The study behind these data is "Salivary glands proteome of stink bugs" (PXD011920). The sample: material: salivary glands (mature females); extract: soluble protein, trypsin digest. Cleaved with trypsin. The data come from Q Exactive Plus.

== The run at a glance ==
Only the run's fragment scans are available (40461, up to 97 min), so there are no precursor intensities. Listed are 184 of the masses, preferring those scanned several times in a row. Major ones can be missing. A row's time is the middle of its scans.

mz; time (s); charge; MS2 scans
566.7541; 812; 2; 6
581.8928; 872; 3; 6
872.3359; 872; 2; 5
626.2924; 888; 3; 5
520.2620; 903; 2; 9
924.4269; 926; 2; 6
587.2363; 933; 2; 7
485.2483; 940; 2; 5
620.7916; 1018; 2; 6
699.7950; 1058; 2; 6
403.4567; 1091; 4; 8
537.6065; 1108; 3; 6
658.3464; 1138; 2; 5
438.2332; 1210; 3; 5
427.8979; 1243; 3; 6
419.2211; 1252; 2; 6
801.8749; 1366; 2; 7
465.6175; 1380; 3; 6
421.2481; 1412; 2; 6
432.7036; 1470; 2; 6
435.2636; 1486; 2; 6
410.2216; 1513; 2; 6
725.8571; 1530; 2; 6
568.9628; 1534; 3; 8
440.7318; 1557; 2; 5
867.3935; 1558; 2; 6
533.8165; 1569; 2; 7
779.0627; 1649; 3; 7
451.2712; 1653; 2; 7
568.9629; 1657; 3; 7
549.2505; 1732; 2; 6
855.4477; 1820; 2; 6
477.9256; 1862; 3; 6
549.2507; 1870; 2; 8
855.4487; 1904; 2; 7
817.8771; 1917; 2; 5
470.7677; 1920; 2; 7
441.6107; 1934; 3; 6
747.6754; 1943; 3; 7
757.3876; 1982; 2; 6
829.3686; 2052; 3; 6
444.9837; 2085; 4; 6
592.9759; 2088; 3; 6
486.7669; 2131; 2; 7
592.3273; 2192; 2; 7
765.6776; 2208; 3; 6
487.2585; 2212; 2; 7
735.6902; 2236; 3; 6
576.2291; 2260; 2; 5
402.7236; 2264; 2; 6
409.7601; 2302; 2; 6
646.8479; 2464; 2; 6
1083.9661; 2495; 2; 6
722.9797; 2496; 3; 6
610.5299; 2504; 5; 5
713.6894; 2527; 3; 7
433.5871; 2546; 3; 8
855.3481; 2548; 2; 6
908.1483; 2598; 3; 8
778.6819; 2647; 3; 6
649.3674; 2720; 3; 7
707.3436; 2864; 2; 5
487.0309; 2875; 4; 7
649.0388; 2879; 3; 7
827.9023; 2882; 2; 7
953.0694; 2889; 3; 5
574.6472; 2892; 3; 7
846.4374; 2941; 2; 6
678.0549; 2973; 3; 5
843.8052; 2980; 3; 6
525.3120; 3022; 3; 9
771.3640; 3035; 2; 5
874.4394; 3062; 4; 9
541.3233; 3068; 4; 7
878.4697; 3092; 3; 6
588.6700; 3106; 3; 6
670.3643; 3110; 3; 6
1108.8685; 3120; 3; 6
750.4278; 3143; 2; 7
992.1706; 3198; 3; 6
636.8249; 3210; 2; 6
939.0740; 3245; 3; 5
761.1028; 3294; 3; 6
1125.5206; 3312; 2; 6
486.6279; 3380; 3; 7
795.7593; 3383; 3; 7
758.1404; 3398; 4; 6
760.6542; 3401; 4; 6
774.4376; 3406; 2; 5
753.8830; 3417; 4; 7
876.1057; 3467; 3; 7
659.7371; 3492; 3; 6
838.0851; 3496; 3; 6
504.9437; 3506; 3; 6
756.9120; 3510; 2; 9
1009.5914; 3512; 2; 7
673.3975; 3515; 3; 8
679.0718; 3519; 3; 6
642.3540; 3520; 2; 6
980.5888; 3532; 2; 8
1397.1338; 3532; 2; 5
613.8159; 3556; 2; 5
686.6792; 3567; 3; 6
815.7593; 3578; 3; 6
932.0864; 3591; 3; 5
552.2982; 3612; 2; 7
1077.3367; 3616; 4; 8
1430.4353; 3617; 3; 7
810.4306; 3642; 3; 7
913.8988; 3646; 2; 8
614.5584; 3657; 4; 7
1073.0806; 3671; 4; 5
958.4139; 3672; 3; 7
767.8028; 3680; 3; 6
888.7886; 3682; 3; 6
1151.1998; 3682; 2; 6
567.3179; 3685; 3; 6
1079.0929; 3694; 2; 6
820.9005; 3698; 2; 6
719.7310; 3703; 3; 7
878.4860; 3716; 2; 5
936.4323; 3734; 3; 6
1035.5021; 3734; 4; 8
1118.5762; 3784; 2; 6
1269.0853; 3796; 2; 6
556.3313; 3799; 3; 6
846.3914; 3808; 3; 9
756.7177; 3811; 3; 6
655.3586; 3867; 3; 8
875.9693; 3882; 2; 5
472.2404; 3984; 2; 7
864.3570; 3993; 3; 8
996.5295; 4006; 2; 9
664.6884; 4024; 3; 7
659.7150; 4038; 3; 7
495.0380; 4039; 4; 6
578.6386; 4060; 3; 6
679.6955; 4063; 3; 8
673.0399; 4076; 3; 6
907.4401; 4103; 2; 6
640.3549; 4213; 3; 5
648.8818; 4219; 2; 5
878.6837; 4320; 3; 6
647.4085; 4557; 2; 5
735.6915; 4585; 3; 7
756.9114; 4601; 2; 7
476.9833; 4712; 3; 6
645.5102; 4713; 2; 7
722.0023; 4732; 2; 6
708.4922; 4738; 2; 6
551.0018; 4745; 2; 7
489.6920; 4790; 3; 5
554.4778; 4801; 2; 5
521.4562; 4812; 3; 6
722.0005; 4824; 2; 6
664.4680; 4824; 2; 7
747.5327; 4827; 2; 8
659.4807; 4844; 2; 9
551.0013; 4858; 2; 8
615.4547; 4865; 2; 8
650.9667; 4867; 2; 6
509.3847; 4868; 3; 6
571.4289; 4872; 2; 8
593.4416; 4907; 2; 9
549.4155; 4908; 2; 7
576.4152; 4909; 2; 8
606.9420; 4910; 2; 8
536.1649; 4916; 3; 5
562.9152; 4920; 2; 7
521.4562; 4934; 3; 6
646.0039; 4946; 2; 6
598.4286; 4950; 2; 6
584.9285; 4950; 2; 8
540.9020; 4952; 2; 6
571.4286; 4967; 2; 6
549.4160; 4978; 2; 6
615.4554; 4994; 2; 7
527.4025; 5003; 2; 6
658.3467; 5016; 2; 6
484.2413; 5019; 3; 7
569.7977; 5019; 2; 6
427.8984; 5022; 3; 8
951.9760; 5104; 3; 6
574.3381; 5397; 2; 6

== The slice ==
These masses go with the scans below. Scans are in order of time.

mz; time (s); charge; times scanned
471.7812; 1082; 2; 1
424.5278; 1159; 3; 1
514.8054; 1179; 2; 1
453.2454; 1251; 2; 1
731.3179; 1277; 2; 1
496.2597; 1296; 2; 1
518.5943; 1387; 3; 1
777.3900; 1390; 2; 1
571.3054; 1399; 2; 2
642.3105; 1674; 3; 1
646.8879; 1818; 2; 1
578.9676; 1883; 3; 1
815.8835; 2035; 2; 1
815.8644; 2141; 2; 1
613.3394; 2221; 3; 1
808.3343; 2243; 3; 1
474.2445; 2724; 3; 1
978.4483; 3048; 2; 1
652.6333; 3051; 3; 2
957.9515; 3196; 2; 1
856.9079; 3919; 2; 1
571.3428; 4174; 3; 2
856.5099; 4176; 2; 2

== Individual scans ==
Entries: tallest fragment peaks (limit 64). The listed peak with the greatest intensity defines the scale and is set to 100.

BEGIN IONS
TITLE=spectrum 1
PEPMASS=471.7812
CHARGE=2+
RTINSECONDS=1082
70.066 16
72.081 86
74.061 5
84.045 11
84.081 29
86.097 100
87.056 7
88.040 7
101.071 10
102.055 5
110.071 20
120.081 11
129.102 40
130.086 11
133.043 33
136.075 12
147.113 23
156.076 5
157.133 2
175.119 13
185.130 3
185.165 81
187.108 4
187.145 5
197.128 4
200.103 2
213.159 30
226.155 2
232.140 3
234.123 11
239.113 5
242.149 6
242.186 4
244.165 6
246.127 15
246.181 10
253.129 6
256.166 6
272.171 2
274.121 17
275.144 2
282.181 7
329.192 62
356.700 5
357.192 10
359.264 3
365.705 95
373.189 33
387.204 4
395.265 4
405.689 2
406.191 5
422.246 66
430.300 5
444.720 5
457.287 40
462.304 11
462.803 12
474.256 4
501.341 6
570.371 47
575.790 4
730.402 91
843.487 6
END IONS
Hits:
1. VLC[+57.0215]LKPGR, 99%
Annotation:
immonium P	70.066
immonium V	72.081
immonium K-NH3	84.081
immonium L/I	86.097
immonium C(cam)	133.043
y1	175.119
a2	185.165
b2	213.159
internal KP	226.155
y2	232.140
internal LK	242.186
internal LC[+57.0215]-CO	246.127
internal LC[+57.0215]	274.121
y3	329.192
y6-NH3++	357.192
y6++	365.705
b3	373.189
internal LC[+57.0215]L	387.204
y7++	422.246
y4	457.287
y5	570.371
y6	730.402
y7	843.487

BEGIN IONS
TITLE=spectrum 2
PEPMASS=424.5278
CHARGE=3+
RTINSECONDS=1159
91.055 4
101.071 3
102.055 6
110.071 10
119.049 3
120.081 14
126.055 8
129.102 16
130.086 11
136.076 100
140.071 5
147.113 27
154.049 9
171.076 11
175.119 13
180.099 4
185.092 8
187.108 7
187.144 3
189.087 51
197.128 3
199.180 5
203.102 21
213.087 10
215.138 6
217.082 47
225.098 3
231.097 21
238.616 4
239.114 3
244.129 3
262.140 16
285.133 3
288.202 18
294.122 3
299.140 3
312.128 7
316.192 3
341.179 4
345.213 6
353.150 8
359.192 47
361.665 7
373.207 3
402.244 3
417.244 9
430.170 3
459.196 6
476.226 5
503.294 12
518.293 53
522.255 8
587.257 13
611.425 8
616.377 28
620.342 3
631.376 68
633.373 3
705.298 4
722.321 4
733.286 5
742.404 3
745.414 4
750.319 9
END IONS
Hits:
1. SSHFQYYPDK, 99%
Annotation:
immonium Q	101.071
immonium H	110.071
immonium F	120.081
y1-H2O	129.102
y1-NH3	130.086
immonium Y	136.076
y1	147.113
y3++	180.099
y2-H2O	244.129
y2	262.140
b3-H2O	294.122
b3	312.128
y3-H2O	341.179
y3	359.192
b4	459.196
y4	522.255
b5	587.257
a6	722.321
b6-NH3	733.286
b6	750.319

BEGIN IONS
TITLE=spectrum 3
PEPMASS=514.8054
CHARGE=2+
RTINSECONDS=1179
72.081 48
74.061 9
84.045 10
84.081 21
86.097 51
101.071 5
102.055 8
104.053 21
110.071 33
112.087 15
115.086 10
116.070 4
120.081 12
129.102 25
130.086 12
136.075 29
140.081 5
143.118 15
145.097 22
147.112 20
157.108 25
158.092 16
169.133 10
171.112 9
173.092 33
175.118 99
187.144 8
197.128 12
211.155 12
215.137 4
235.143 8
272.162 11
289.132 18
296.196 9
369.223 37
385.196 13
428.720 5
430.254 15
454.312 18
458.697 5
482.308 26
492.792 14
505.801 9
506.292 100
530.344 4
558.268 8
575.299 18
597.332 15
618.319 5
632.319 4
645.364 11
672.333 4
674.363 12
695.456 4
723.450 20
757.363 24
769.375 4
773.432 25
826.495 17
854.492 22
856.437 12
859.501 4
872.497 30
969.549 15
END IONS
Hits:
1. RVVVPTAMR, 99%
Annotation:
immonium V	72.081
immonium T	74.061
immonium M	104.053
immonium R-NH3	112.087
internal TA-CO	145.097
y1-H2O	157.108
y1-NH3	158.092
internal VP-CO	169.133
internal TA	173.092
y1	175.118
internal VP	197.128
y2-NH3	289.132
internal VVP	296.196
b4	454.312
prec-H2O++	505.801
prec-NH3++	506.292
y5-NH3	558.268
y5	575.299
y6	674.363
a7	695.456
b7	723.450
y7	773.432
a8	826.495
b8	854.492
y8	872.497

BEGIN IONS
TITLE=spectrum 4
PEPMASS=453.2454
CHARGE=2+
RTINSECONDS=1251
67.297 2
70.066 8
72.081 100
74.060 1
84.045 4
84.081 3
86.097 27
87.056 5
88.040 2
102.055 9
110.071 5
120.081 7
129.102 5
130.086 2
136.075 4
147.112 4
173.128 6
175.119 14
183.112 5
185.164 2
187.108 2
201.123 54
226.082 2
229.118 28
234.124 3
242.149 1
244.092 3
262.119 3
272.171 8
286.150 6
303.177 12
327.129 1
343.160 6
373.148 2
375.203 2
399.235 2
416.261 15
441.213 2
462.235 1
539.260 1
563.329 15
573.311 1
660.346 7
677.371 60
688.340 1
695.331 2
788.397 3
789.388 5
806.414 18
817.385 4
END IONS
Hits:
1. VENFIQR, 99%
Annotation:
immonium V	72.081
immonium E-H2O	84.045
immonium L/I	86.097
immonium N	87.056
immonium E	102.055
immonium F	120.081
y1	175.119
a2	201.123
internal EN-H2O	226.082
b2	229.118
internal NF-CO	234.124
internal IQ	242.149
internal EN	244.092
internal NF	262.119
y2-NH3	286.150
y2	303.177
b3	343.160
internal NFI	375.203
y3-NH3	399.235
y3	416.261
y4	563.329
y5-NH3	660.346
y5	677.371
y6-H2O	788.397
y6-NH3	789.388
y6	806.414

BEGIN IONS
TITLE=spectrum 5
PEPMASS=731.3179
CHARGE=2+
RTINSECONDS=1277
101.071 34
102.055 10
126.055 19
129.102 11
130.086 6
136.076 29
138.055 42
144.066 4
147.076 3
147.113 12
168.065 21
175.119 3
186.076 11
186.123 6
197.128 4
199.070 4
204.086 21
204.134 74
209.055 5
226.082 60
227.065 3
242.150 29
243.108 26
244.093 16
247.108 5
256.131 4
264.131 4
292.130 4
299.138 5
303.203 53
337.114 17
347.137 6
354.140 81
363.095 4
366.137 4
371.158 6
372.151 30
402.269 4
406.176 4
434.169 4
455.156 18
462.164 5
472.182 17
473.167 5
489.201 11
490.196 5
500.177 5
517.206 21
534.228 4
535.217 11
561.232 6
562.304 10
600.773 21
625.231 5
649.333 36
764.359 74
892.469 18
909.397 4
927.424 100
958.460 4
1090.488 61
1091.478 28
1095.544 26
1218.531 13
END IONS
Hits:
1. ENQYYDSC[+57.0215]VVGK, 99%
Annotation:
immonium Q	101.071
a1	102.055
y1-H2O	129.102
y1-NH3	130.086
immonium Y	136.076
y1	147.113
y2-H2O	186.123
y2	204.134
b2-H2O	226.082
b2-NH3	227.065
internal NQ	243.108
b2	244.093
internal QY	292.130
y3	303.203
internal SC[+57.0215]V	347.137
b3-H2O	354.140
internal DSC[+57.0215]	363.095
b3	372.151
y4	402.269
internal DSC[+57.0215]V	462.164
b4-H2O	517.206
b4	535.217
y5	562.304
y10-H2O++	600.773
y6	649.333
y7	764.359
y8	927.424
y9	1090.488

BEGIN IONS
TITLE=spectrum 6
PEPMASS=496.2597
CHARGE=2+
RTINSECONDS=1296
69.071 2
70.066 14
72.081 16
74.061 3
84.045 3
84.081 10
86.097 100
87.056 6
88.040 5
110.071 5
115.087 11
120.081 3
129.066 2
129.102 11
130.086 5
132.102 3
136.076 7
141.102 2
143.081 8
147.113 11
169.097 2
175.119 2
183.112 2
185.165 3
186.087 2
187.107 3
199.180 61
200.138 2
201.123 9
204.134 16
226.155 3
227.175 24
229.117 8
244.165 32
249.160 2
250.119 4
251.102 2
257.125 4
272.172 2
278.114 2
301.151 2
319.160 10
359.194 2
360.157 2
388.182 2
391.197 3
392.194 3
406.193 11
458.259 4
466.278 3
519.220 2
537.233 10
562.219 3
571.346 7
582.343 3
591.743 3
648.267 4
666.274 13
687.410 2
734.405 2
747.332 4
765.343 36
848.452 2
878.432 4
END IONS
Hits:
1. IIVEMSN[+0.9840]GK, 99%
Annotation:
immonium V	72.081
immonium E-H2O	84.045
immonium K-NH3	84.081
immonium L/I	86.097
y1-H2O	129.102
y1-NH3	130.086
y1	147.113
y2-NH3	187.107
a2	199.180
internal VE-CO	201.123
y2	204.134
b2	227.175
internal VE	229.117
y3-H2O	301.151
y3	319.160
internal VEM	360.157
y4-H2O	388.182
y4	406.193
y5-H2O	519.220
y5	537.233
y6-H2O	648.267
y6	666.274
y7-H2O	747.332
y7	765.343
y8	878.432

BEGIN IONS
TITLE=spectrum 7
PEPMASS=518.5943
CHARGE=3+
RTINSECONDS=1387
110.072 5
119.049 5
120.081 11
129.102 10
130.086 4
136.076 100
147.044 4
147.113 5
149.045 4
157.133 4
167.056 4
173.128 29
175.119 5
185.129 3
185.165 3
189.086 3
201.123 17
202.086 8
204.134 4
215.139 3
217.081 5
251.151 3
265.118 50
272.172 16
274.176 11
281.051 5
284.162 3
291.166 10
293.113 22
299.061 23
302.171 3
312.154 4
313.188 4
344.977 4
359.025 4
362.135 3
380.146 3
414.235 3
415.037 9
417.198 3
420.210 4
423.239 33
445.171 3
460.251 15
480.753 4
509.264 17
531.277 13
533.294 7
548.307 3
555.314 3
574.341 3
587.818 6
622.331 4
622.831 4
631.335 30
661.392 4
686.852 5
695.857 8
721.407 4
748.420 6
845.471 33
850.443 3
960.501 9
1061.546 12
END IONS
Hits: not identified

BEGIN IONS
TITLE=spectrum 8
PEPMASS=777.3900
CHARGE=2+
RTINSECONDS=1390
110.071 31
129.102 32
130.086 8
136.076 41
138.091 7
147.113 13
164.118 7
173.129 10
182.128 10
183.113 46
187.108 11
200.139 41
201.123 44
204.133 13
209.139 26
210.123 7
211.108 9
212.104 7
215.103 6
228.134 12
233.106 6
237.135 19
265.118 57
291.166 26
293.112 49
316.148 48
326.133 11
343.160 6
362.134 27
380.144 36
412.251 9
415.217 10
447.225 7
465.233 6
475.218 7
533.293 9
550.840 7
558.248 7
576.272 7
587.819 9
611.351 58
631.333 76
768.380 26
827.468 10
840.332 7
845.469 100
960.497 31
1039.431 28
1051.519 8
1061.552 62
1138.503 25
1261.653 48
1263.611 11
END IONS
Hits: no confident match

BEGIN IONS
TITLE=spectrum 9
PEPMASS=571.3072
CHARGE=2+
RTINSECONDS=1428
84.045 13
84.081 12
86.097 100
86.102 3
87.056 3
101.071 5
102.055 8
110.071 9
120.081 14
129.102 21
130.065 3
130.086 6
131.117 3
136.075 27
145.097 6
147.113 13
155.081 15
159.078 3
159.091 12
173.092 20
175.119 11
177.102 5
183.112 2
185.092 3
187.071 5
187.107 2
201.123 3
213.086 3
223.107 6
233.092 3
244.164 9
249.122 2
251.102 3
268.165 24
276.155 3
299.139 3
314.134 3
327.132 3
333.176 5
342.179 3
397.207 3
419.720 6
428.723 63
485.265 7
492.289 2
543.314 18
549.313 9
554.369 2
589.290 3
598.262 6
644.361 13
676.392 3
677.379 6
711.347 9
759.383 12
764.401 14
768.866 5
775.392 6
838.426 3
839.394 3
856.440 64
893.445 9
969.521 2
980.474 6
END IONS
Hits:
1. ATLPDTPGIEK, 98%
Annotation:
immonium E-H2O	84.045
immonium K-NH3	84.081
immonium L/I	86.097
immonium E	102.055
y1-H2O	129.102
y1-NH3	130.086
a2	145.097
y1	147.113
b2-H2O	155.081
b2	173.092
internal PD-CO	185.092
internal PD	213.086
b3-H2O	268.165
y2	276.155
internal PDT	314.134
internal PGIE	397.207
y8-H2O++	419.720
y8++	428.723
y9++	485.265
y5	543.314
y6	644.361
y7	759.383
y8-H2O	838.426
y8	856.440
y9	969.521

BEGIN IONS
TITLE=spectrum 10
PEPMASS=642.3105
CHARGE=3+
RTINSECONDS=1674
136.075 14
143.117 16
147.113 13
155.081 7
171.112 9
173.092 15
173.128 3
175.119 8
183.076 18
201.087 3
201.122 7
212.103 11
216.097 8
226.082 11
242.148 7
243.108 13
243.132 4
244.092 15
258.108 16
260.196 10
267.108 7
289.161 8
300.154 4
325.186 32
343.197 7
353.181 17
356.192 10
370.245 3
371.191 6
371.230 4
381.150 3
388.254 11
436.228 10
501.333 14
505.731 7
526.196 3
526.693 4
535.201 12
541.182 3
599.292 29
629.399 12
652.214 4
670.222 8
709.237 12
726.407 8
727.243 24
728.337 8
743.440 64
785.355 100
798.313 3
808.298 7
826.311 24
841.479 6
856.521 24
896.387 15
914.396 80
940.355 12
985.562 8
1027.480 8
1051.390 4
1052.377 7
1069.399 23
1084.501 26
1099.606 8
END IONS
Hits:
1. EHNC[+57.0215]EGVNEINQLQIK, 99%
Annotation:
y1	147.113
y2	260.196
b2	267.108
internal INQ	356.192
y3-H2O	370.245
y3-NH3	371.230
b3	381.150
y3	388.254
y4	501.333
b9-H2O++	526.196
b9-NH3++	526.693
b9++	535.201
b4	541.182
y15+++	599.292
y5	629.399
b5-H2O	652.214
b5	670.222
b6-H2O	709.237
y6-NH3	726.407
b6	727.243
y6	743.440
a7	798.313
b7-H2O	808.298
b7	826.311
y7	856.521
b8	940.355
y8	985.562
b9-H2O	1051.390
b9-NH3	1052.377
b9	1069.399
y9	1099.606

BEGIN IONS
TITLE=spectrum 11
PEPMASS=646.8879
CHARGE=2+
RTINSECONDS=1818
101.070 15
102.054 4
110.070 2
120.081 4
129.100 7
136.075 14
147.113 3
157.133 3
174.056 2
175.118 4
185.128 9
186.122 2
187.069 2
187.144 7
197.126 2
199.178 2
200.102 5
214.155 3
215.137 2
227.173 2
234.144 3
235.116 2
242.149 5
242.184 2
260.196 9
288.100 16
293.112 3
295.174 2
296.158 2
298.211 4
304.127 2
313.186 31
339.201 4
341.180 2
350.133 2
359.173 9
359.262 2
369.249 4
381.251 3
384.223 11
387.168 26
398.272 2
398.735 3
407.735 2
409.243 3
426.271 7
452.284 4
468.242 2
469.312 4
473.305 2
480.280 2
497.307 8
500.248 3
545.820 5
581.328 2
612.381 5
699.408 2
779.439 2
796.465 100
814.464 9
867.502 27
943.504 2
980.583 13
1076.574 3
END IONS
Hits:
1. LAQLAPSPVLQR, 99%
Annotation:
immonium Q	101.070
a2	157.133
y1	175.118
b2	185.128
internal PV	197.126
internal AQ	200.102
internal QL-CO	214.155
internal QL	242.149
b3-H2O	295.174
b3-NH3	296.158
b3	313.186
internal AQLA	384.223
a4	398.272
y7++	398.735
b4-NH3	409.243
b4	426.271
a5	469.312
b5-NH3	480.280
b5	497.307
y10-H2O++	545.820
y5	612.381
y6	699.408
y7-NH3	779.439
y7	796.465
y8	867.502
y9	980.583

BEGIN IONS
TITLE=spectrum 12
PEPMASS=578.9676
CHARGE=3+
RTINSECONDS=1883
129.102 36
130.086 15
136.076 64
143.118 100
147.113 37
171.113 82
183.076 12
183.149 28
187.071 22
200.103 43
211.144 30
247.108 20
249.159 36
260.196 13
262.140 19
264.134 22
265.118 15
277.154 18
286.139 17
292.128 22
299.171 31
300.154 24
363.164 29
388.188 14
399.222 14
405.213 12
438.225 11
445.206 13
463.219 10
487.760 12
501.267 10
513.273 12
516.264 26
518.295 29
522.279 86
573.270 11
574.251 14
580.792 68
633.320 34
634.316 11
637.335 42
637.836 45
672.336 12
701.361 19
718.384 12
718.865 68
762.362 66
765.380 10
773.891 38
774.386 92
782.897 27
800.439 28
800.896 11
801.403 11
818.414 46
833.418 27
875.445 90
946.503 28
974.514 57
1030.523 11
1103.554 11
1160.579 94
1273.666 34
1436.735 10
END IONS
Hits:
1. VAQYLGEVLEDQKDK, 99%
Annotation:
y1-H2O	129.102
y1-NH3	130.086
immonium Y	136.076
a2	143.118
y1	147.113
b2	171.113
internal GE	187.071
internal AQ	200.103
internal YL-CO	249.159
y2	262.140
internal QY-CO	264.134
internal YL	277.154
internal GEV	286.139
internal QY	292.128
b3	299.171
internal LGE	300.154
internal AQY	363.164
internal LGEV	399.222
internal QYL	405.213
y7++	438.225
b4-NH3	445.206
internal YLGE	463.219
y8++	487.760
y4-NH3	501.267
y4	518.295
y10++	580.792
y5	633.320
y11++	637.335
y11++ isotope	637.836
y12++	718.865
y6	762.362
y13-H2O++	773.891
y13-NH3++	774.386
y13++	782.897
y14++	818.414
y7	875.445
y8	974.514
y9	1103.554
y10	1160.579
y11	1273.666
y12	1436.735

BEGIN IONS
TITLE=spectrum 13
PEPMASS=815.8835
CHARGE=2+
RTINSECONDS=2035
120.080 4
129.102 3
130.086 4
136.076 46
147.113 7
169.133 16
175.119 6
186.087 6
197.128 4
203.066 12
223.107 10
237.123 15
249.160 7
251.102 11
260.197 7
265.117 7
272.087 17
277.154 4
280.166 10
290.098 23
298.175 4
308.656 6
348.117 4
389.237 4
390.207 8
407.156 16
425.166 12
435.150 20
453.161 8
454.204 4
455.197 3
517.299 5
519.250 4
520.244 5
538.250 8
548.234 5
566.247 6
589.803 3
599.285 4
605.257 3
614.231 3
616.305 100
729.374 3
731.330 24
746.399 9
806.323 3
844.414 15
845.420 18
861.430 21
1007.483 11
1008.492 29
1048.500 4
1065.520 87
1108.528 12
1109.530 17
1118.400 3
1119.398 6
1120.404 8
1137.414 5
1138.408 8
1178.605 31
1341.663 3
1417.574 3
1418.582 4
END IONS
Hits:
1. SDSYLGFDQTQELK, 99%
Annotation:
immonium F	120.080
y1-H2O	129.102
y1-NH3	130.086
immonium Y	136.076
y1	147.113
b2	203.066
internal SY-CO	223.107
internal YL-CO	249.160
internal SY	251.102
y2	260.197
b3-H2O	272.087
internal YL	277.154
b3	290.098
y3	389.237
a4	425.166
b4-H2O	435.150
b4	453.161
y4	517.299
a5	538.250
b5-H2O	548.234
b5	566.247
y10++	589.803
b6-H2O	605.257
y6-NH3	729.374
y6	746.399
y7-NH3	844.414
y7	861.430
y8	1008.492
y9-NH3	1048.500
y9	1065.520
y10	1178.605
y11	1341.663

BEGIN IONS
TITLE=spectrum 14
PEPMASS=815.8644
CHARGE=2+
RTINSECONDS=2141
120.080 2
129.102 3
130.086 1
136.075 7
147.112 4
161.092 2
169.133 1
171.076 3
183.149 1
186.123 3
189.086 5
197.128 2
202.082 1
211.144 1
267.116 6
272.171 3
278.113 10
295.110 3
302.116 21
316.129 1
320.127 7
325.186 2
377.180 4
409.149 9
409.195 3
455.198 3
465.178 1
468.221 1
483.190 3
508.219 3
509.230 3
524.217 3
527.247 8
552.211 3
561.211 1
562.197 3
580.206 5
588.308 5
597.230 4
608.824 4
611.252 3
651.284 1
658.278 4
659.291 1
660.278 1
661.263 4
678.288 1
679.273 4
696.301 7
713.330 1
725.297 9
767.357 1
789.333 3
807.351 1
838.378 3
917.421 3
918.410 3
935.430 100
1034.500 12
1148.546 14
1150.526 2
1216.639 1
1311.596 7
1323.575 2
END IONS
Hits:
1. STMYNVPINSDMMK, 99%
Annotation:
y1-H2O	129.102
y1-NH3	130.086
immonium Y	136.075
y1	147.112
a2	161.092
internal VP-CO	169.133
b2-H2O	171.076
internal PI-CO	183.149
b2	189.086
internal VP	197.128
internal NS	202.082
internal PI	211.144
internal MY-CO	267.116
internal YN	278.113
internal MY	295.110
b3-H2O	302.116
b3	320.127
internal PIN	325.186
internal YNV	377.180
y3	409.195
a4	455.198
b4-H2O	465.178
y8++	468.221
b4	483.190
internal MYNV	508.219
y4	524.217
internal PINSD	527.247
b5-NH3	580.206
b5	597.230
y5	611.252
b6-H2O	678.288
b6-NH3	679.273
b6	696.301
y6	725.297
prec-NH3++	807.351
y7	838.378
y8-H2O	917.421
y8-NH3	918.410
y8	935.430
y9	1034.500
y10	1148.546
y11	1311.596

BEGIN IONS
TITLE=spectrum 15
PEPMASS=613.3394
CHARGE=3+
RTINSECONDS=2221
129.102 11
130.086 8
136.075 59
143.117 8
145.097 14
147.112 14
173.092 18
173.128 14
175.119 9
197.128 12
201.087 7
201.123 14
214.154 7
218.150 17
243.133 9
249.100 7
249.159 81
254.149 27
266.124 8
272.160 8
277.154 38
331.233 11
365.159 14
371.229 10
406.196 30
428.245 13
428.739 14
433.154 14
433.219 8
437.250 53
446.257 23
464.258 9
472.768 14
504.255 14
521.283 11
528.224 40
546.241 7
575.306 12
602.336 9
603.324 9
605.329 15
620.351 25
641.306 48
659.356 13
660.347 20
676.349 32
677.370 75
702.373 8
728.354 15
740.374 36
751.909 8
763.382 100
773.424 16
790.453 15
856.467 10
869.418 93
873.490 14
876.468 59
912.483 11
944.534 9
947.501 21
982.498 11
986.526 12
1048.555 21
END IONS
Hits:
1. QHALAVGITALSTEDIAK, 99%
Annotation:
y1-H2O	129.102
y1-NH3	130.086
internal TA-CO	145.097
y1	147.112
internal TA	173.092
y2-NH3	201.123
y2	218.150
b2-NH3	249.100
internal GIT-H2O	254.149
b2	266.124
internal GIT	272.160
y3	331.233
internal VGIT	371.229
y4-H2O	428.245
internal STED	433.154
b4-NH3	433.219
b9-H2O++	437.250
y4	446.257
b10-H2O++	472.768
b5-NH3	504.255
b5	521.283
y5	575.306
b6-H2O	602.336
b6-NH3	603.324
b6	620.351
b7-NH3	660.347
y6	676.349
b7	677.370
y7	763.382
b8-NH3	773.424
b8	790.453
b9-H2O	873.490
y8	876.468
b10-H2O	944.534
y9	947.501
y10	1048.555

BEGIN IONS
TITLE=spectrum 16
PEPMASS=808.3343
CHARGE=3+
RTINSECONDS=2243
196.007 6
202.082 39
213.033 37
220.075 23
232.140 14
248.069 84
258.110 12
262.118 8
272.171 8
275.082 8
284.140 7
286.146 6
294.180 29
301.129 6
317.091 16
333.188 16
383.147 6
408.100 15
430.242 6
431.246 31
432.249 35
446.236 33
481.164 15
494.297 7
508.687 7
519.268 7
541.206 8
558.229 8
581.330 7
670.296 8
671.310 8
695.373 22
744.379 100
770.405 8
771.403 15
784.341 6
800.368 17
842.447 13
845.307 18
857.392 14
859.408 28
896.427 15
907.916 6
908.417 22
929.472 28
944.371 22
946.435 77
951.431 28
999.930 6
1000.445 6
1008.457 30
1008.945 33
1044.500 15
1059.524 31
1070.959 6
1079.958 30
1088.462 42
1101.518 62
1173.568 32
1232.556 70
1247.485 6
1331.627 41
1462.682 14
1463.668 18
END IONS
Hits:
1. SC[+57.0215]C[+57.0215]NSTGGHMVMGDSFNSSLFK, 99%
Annotation:
internal NS	202.082
a2	220.075
b2	248.069
internal FN	262.118
internal C[+57.0215]N	275.082
y2	294.180
internal GGHM	383.147
b3	408.100
b9++	481.164
y4	494.297
y5	581.330
y6	695.373
y14++	800.368
y7	842.447
y16++	857.392
y17++	907.916
y8	929.472
y18++	951.431
y19-NH3++	999.930
y19++	1008.457
y9	1044.500
y20-NH3++	1079.958
y20++	1088.462
y10	1101.518
y11	1232.556
y12	1331.627
y13	1462.682
Apparently also in the isolation window: AADWNLSDPQWTGR (2+), giving y2 232.140, b3 258.110, y3 333.188, y4 519.268, b5 558.229, b6 671.310, y6 744.379, y7 859.408, y8 946.435, y9 1059.524, y10 1173.568

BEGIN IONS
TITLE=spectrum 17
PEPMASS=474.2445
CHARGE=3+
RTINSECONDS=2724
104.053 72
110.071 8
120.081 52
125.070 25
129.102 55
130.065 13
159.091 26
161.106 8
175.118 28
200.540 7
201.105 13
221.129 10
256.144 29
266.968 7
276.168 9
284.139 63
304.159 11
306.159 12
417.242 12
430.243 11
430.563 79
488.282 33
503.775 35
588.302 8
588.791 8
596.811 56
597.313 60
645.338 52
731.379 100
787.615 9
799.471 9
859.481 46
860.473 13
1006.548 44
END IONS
Hits:
1. MPWFKGWAIER, 99%
Annotation:
immonium M	104.053
immonium F	120.081
immonium W	159.091
y1	175.118
a2	201.105
internal PW-CO	256.144
internal FK	276.168
internal PW	284.139
y2	304.159
y3	417.242
y7++	430.243
y10+++	430.563
y4	488.282
y8++	503.775
y9-NH3++	588.302
y9++	596.811
y9++ isotope	597.313
y10++	645.338
y6	731.379
y7	859.481
y8	1006.548

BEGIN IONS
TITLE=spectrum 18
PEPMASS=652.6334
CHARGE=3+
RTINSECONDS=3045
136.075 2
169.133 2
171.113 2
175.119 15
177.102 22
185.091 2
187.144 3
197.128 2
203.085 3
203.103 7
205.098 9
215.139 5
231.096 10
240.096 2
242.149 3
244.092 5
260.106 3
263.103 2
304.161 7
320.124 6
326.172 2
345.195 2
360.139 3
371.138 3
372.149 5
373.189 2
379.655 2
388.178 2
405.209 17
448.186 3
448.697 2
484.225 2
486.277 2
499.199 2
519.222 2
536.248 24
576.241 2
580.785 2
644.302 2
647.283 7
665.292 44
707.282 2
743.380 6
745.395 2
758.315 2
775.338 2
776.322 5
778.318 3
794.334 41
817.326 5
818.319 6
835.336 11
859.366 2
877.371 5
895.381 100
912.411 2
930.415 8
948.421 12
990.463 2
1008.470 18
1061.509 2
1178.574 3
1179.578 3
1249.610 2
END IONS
Hits: not identified

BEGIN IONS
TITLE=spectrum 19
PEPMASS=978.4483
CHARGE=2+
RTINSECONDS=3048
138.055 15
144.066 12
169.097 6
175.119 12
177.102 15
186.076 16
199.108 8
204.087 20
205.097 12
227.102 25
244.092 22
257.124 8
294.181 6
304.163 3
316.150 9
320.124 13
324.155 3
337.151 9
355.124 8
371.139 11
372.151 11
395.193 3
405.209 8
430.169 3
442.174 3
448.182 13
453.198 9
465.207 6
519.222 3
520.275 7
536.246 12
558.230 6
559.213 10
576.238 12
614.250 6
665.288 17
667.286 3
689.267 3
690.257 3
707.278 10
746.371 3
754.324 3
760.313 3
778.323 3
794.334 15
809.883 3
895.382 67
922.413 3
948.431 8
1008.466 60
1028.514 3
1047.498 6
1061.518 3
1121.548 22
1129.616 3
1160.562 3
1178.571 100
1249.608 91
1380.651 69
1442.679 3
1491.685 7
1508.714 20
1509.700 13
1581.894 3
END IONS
Hits: unidentified

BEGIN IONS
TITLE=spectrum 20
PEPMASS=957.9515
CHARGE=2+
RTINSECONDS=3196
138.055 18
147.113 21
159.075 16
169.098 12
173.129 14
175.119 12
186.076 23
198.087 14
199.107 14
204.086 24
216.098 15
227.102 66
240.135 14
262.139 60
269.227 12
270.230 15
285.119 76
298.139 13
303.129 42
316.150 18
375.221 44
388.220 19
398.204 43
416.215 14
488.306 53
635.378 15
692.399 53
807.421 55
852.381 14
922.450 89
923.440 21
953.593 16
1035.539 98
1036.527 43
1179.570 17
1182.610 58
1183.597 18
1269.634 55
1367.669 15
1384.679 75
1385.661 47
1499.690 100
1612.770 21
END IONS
Hits:
1. TGGSLDDSFLDDGFLLDK, 99%
Annotation:
y1	147.113
b2	159.075
b3-H2O	198.087
b3	216.098
y2	262.139
b4-H2O	285.119
internal SLD-H2O	298.139
b4	303.129
internal SLD	316.150
y3	375.221
a5	388.220
b5-H2O	398.204
b5	416.215
y4	488.306
y5	635.378
y6	692.399
y7	807.421
y8	922.450
y9	1035.539
y10	1182.610
y11	1269.634
y12	1384.679
y13	1499.690
y14	1612.770

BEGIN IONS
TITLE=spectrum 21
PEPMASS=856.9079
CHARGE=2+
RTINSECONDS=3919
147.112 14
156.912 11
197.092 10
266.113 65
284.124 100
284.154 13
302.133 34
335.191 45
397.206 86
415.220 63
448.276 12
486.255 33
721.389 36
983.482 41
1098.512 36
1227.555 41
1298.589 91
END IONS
Hits:
1. [+42.0106]-ATSLAEDFDSWLSTK, 99%
Annotation:
y1	147.112
b2-H2O	197.092
b3-H2O	284.124
b3	302.133
y3	335.191
b4-H2O	397.206
b4	415.220
y4	448.276
b5	486.255
y6	721.389
y8	983.482
y9	1098.512
y10	1227.555
y11	1298.589

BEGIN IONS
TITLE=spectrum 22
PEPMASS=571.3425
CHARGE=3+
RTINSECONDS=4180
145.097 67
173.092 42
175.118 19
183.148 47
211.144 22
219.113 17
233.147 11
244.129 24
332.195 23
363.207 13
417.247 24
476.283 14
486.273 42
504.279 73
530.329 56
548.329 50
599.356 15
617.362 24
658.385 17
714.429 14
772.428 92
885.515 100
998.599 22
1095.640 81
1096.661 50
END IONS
Hits:
1. TAAFLIPILNQILER, 99%
Annotation:
a2	145.097
b2	173.092
y1	175.118
internal IP-CO	183.148
internal IP	211.144
internal AF	219.113
b3	244.129
internal AFL	332.195
y3	417.247
a5	476.283
b5-H2O	486.273
b5	504.279
y4	530.329
y9++	548.329
b6-H2O	599.356
b6	617.362
y5	658.385
b7	714.429
y6	772.428
y7	885.515
y8	998.599
y9	1095.640

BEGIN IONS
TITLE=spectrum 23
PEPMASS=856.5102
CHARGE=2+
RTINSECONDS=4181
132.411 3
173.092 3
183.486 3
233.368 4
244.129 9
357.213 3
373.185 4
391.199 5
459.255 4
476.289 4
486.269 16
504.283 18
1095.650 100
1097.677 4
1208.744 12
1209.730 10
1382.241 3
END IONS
Same neutral mass as scan 22, at another charge and at about the same time. Shared peaks include that scan's b2, b3, b5 and y9.
Hits:
1. TAAFLIPILNQILER, 90%
Annotation:
b2	173.092
b3	244.129
b4-H2O	373.185
b4	391.199
a5	476.289
b5-H2O	486.269
b5	504.283
y9	1095.650
y10	1208.744

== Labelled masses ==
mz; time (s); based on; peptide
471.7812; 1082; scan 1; VLC[+57.0215]LKPGR
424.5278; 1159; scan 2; SSHFQYYPDK
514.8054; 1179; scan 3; RVVVPTAMR
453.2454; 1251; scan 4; VENFIQR
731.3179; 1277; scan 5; ENQYYDSC[+57.0215]VVGK
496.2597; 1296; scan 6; IIVEMSN[+0.9840]GK
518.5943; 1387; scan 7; unlabelled
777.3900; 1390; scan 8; unlabelled
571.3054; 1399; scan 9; ATLPDTPGIEK
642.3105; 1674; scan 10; EHNC[+57.0215]EGVNEINQLQIK
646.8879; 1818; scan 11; LAQLAPSPVLQR
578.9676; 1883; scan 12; VAQYLGEVLEDQKDK
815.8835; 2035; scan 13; SDSYLGFDQTQELK
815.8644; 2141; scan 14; STMYNVPINSDMMK
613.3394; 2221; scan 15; QHALAVGITALSTEDIAK
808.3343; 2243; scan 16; SC[+57.0215]C[+57.0215]NSTGGHMVMGDSFNSSLFK
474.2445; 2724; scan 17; MPWFKGWAIER
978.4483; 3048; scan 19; unlabelled
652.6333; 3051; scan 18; unlabelled
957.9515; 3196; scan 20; TGGSLDDSFLDDGFLLDK
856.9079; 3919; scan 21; [+42.0106]-ATSLAEDFDSWLSTK
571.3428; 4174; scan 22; TAAFLIPILNQILER
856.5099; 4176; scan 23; TAAFLIPILNQILER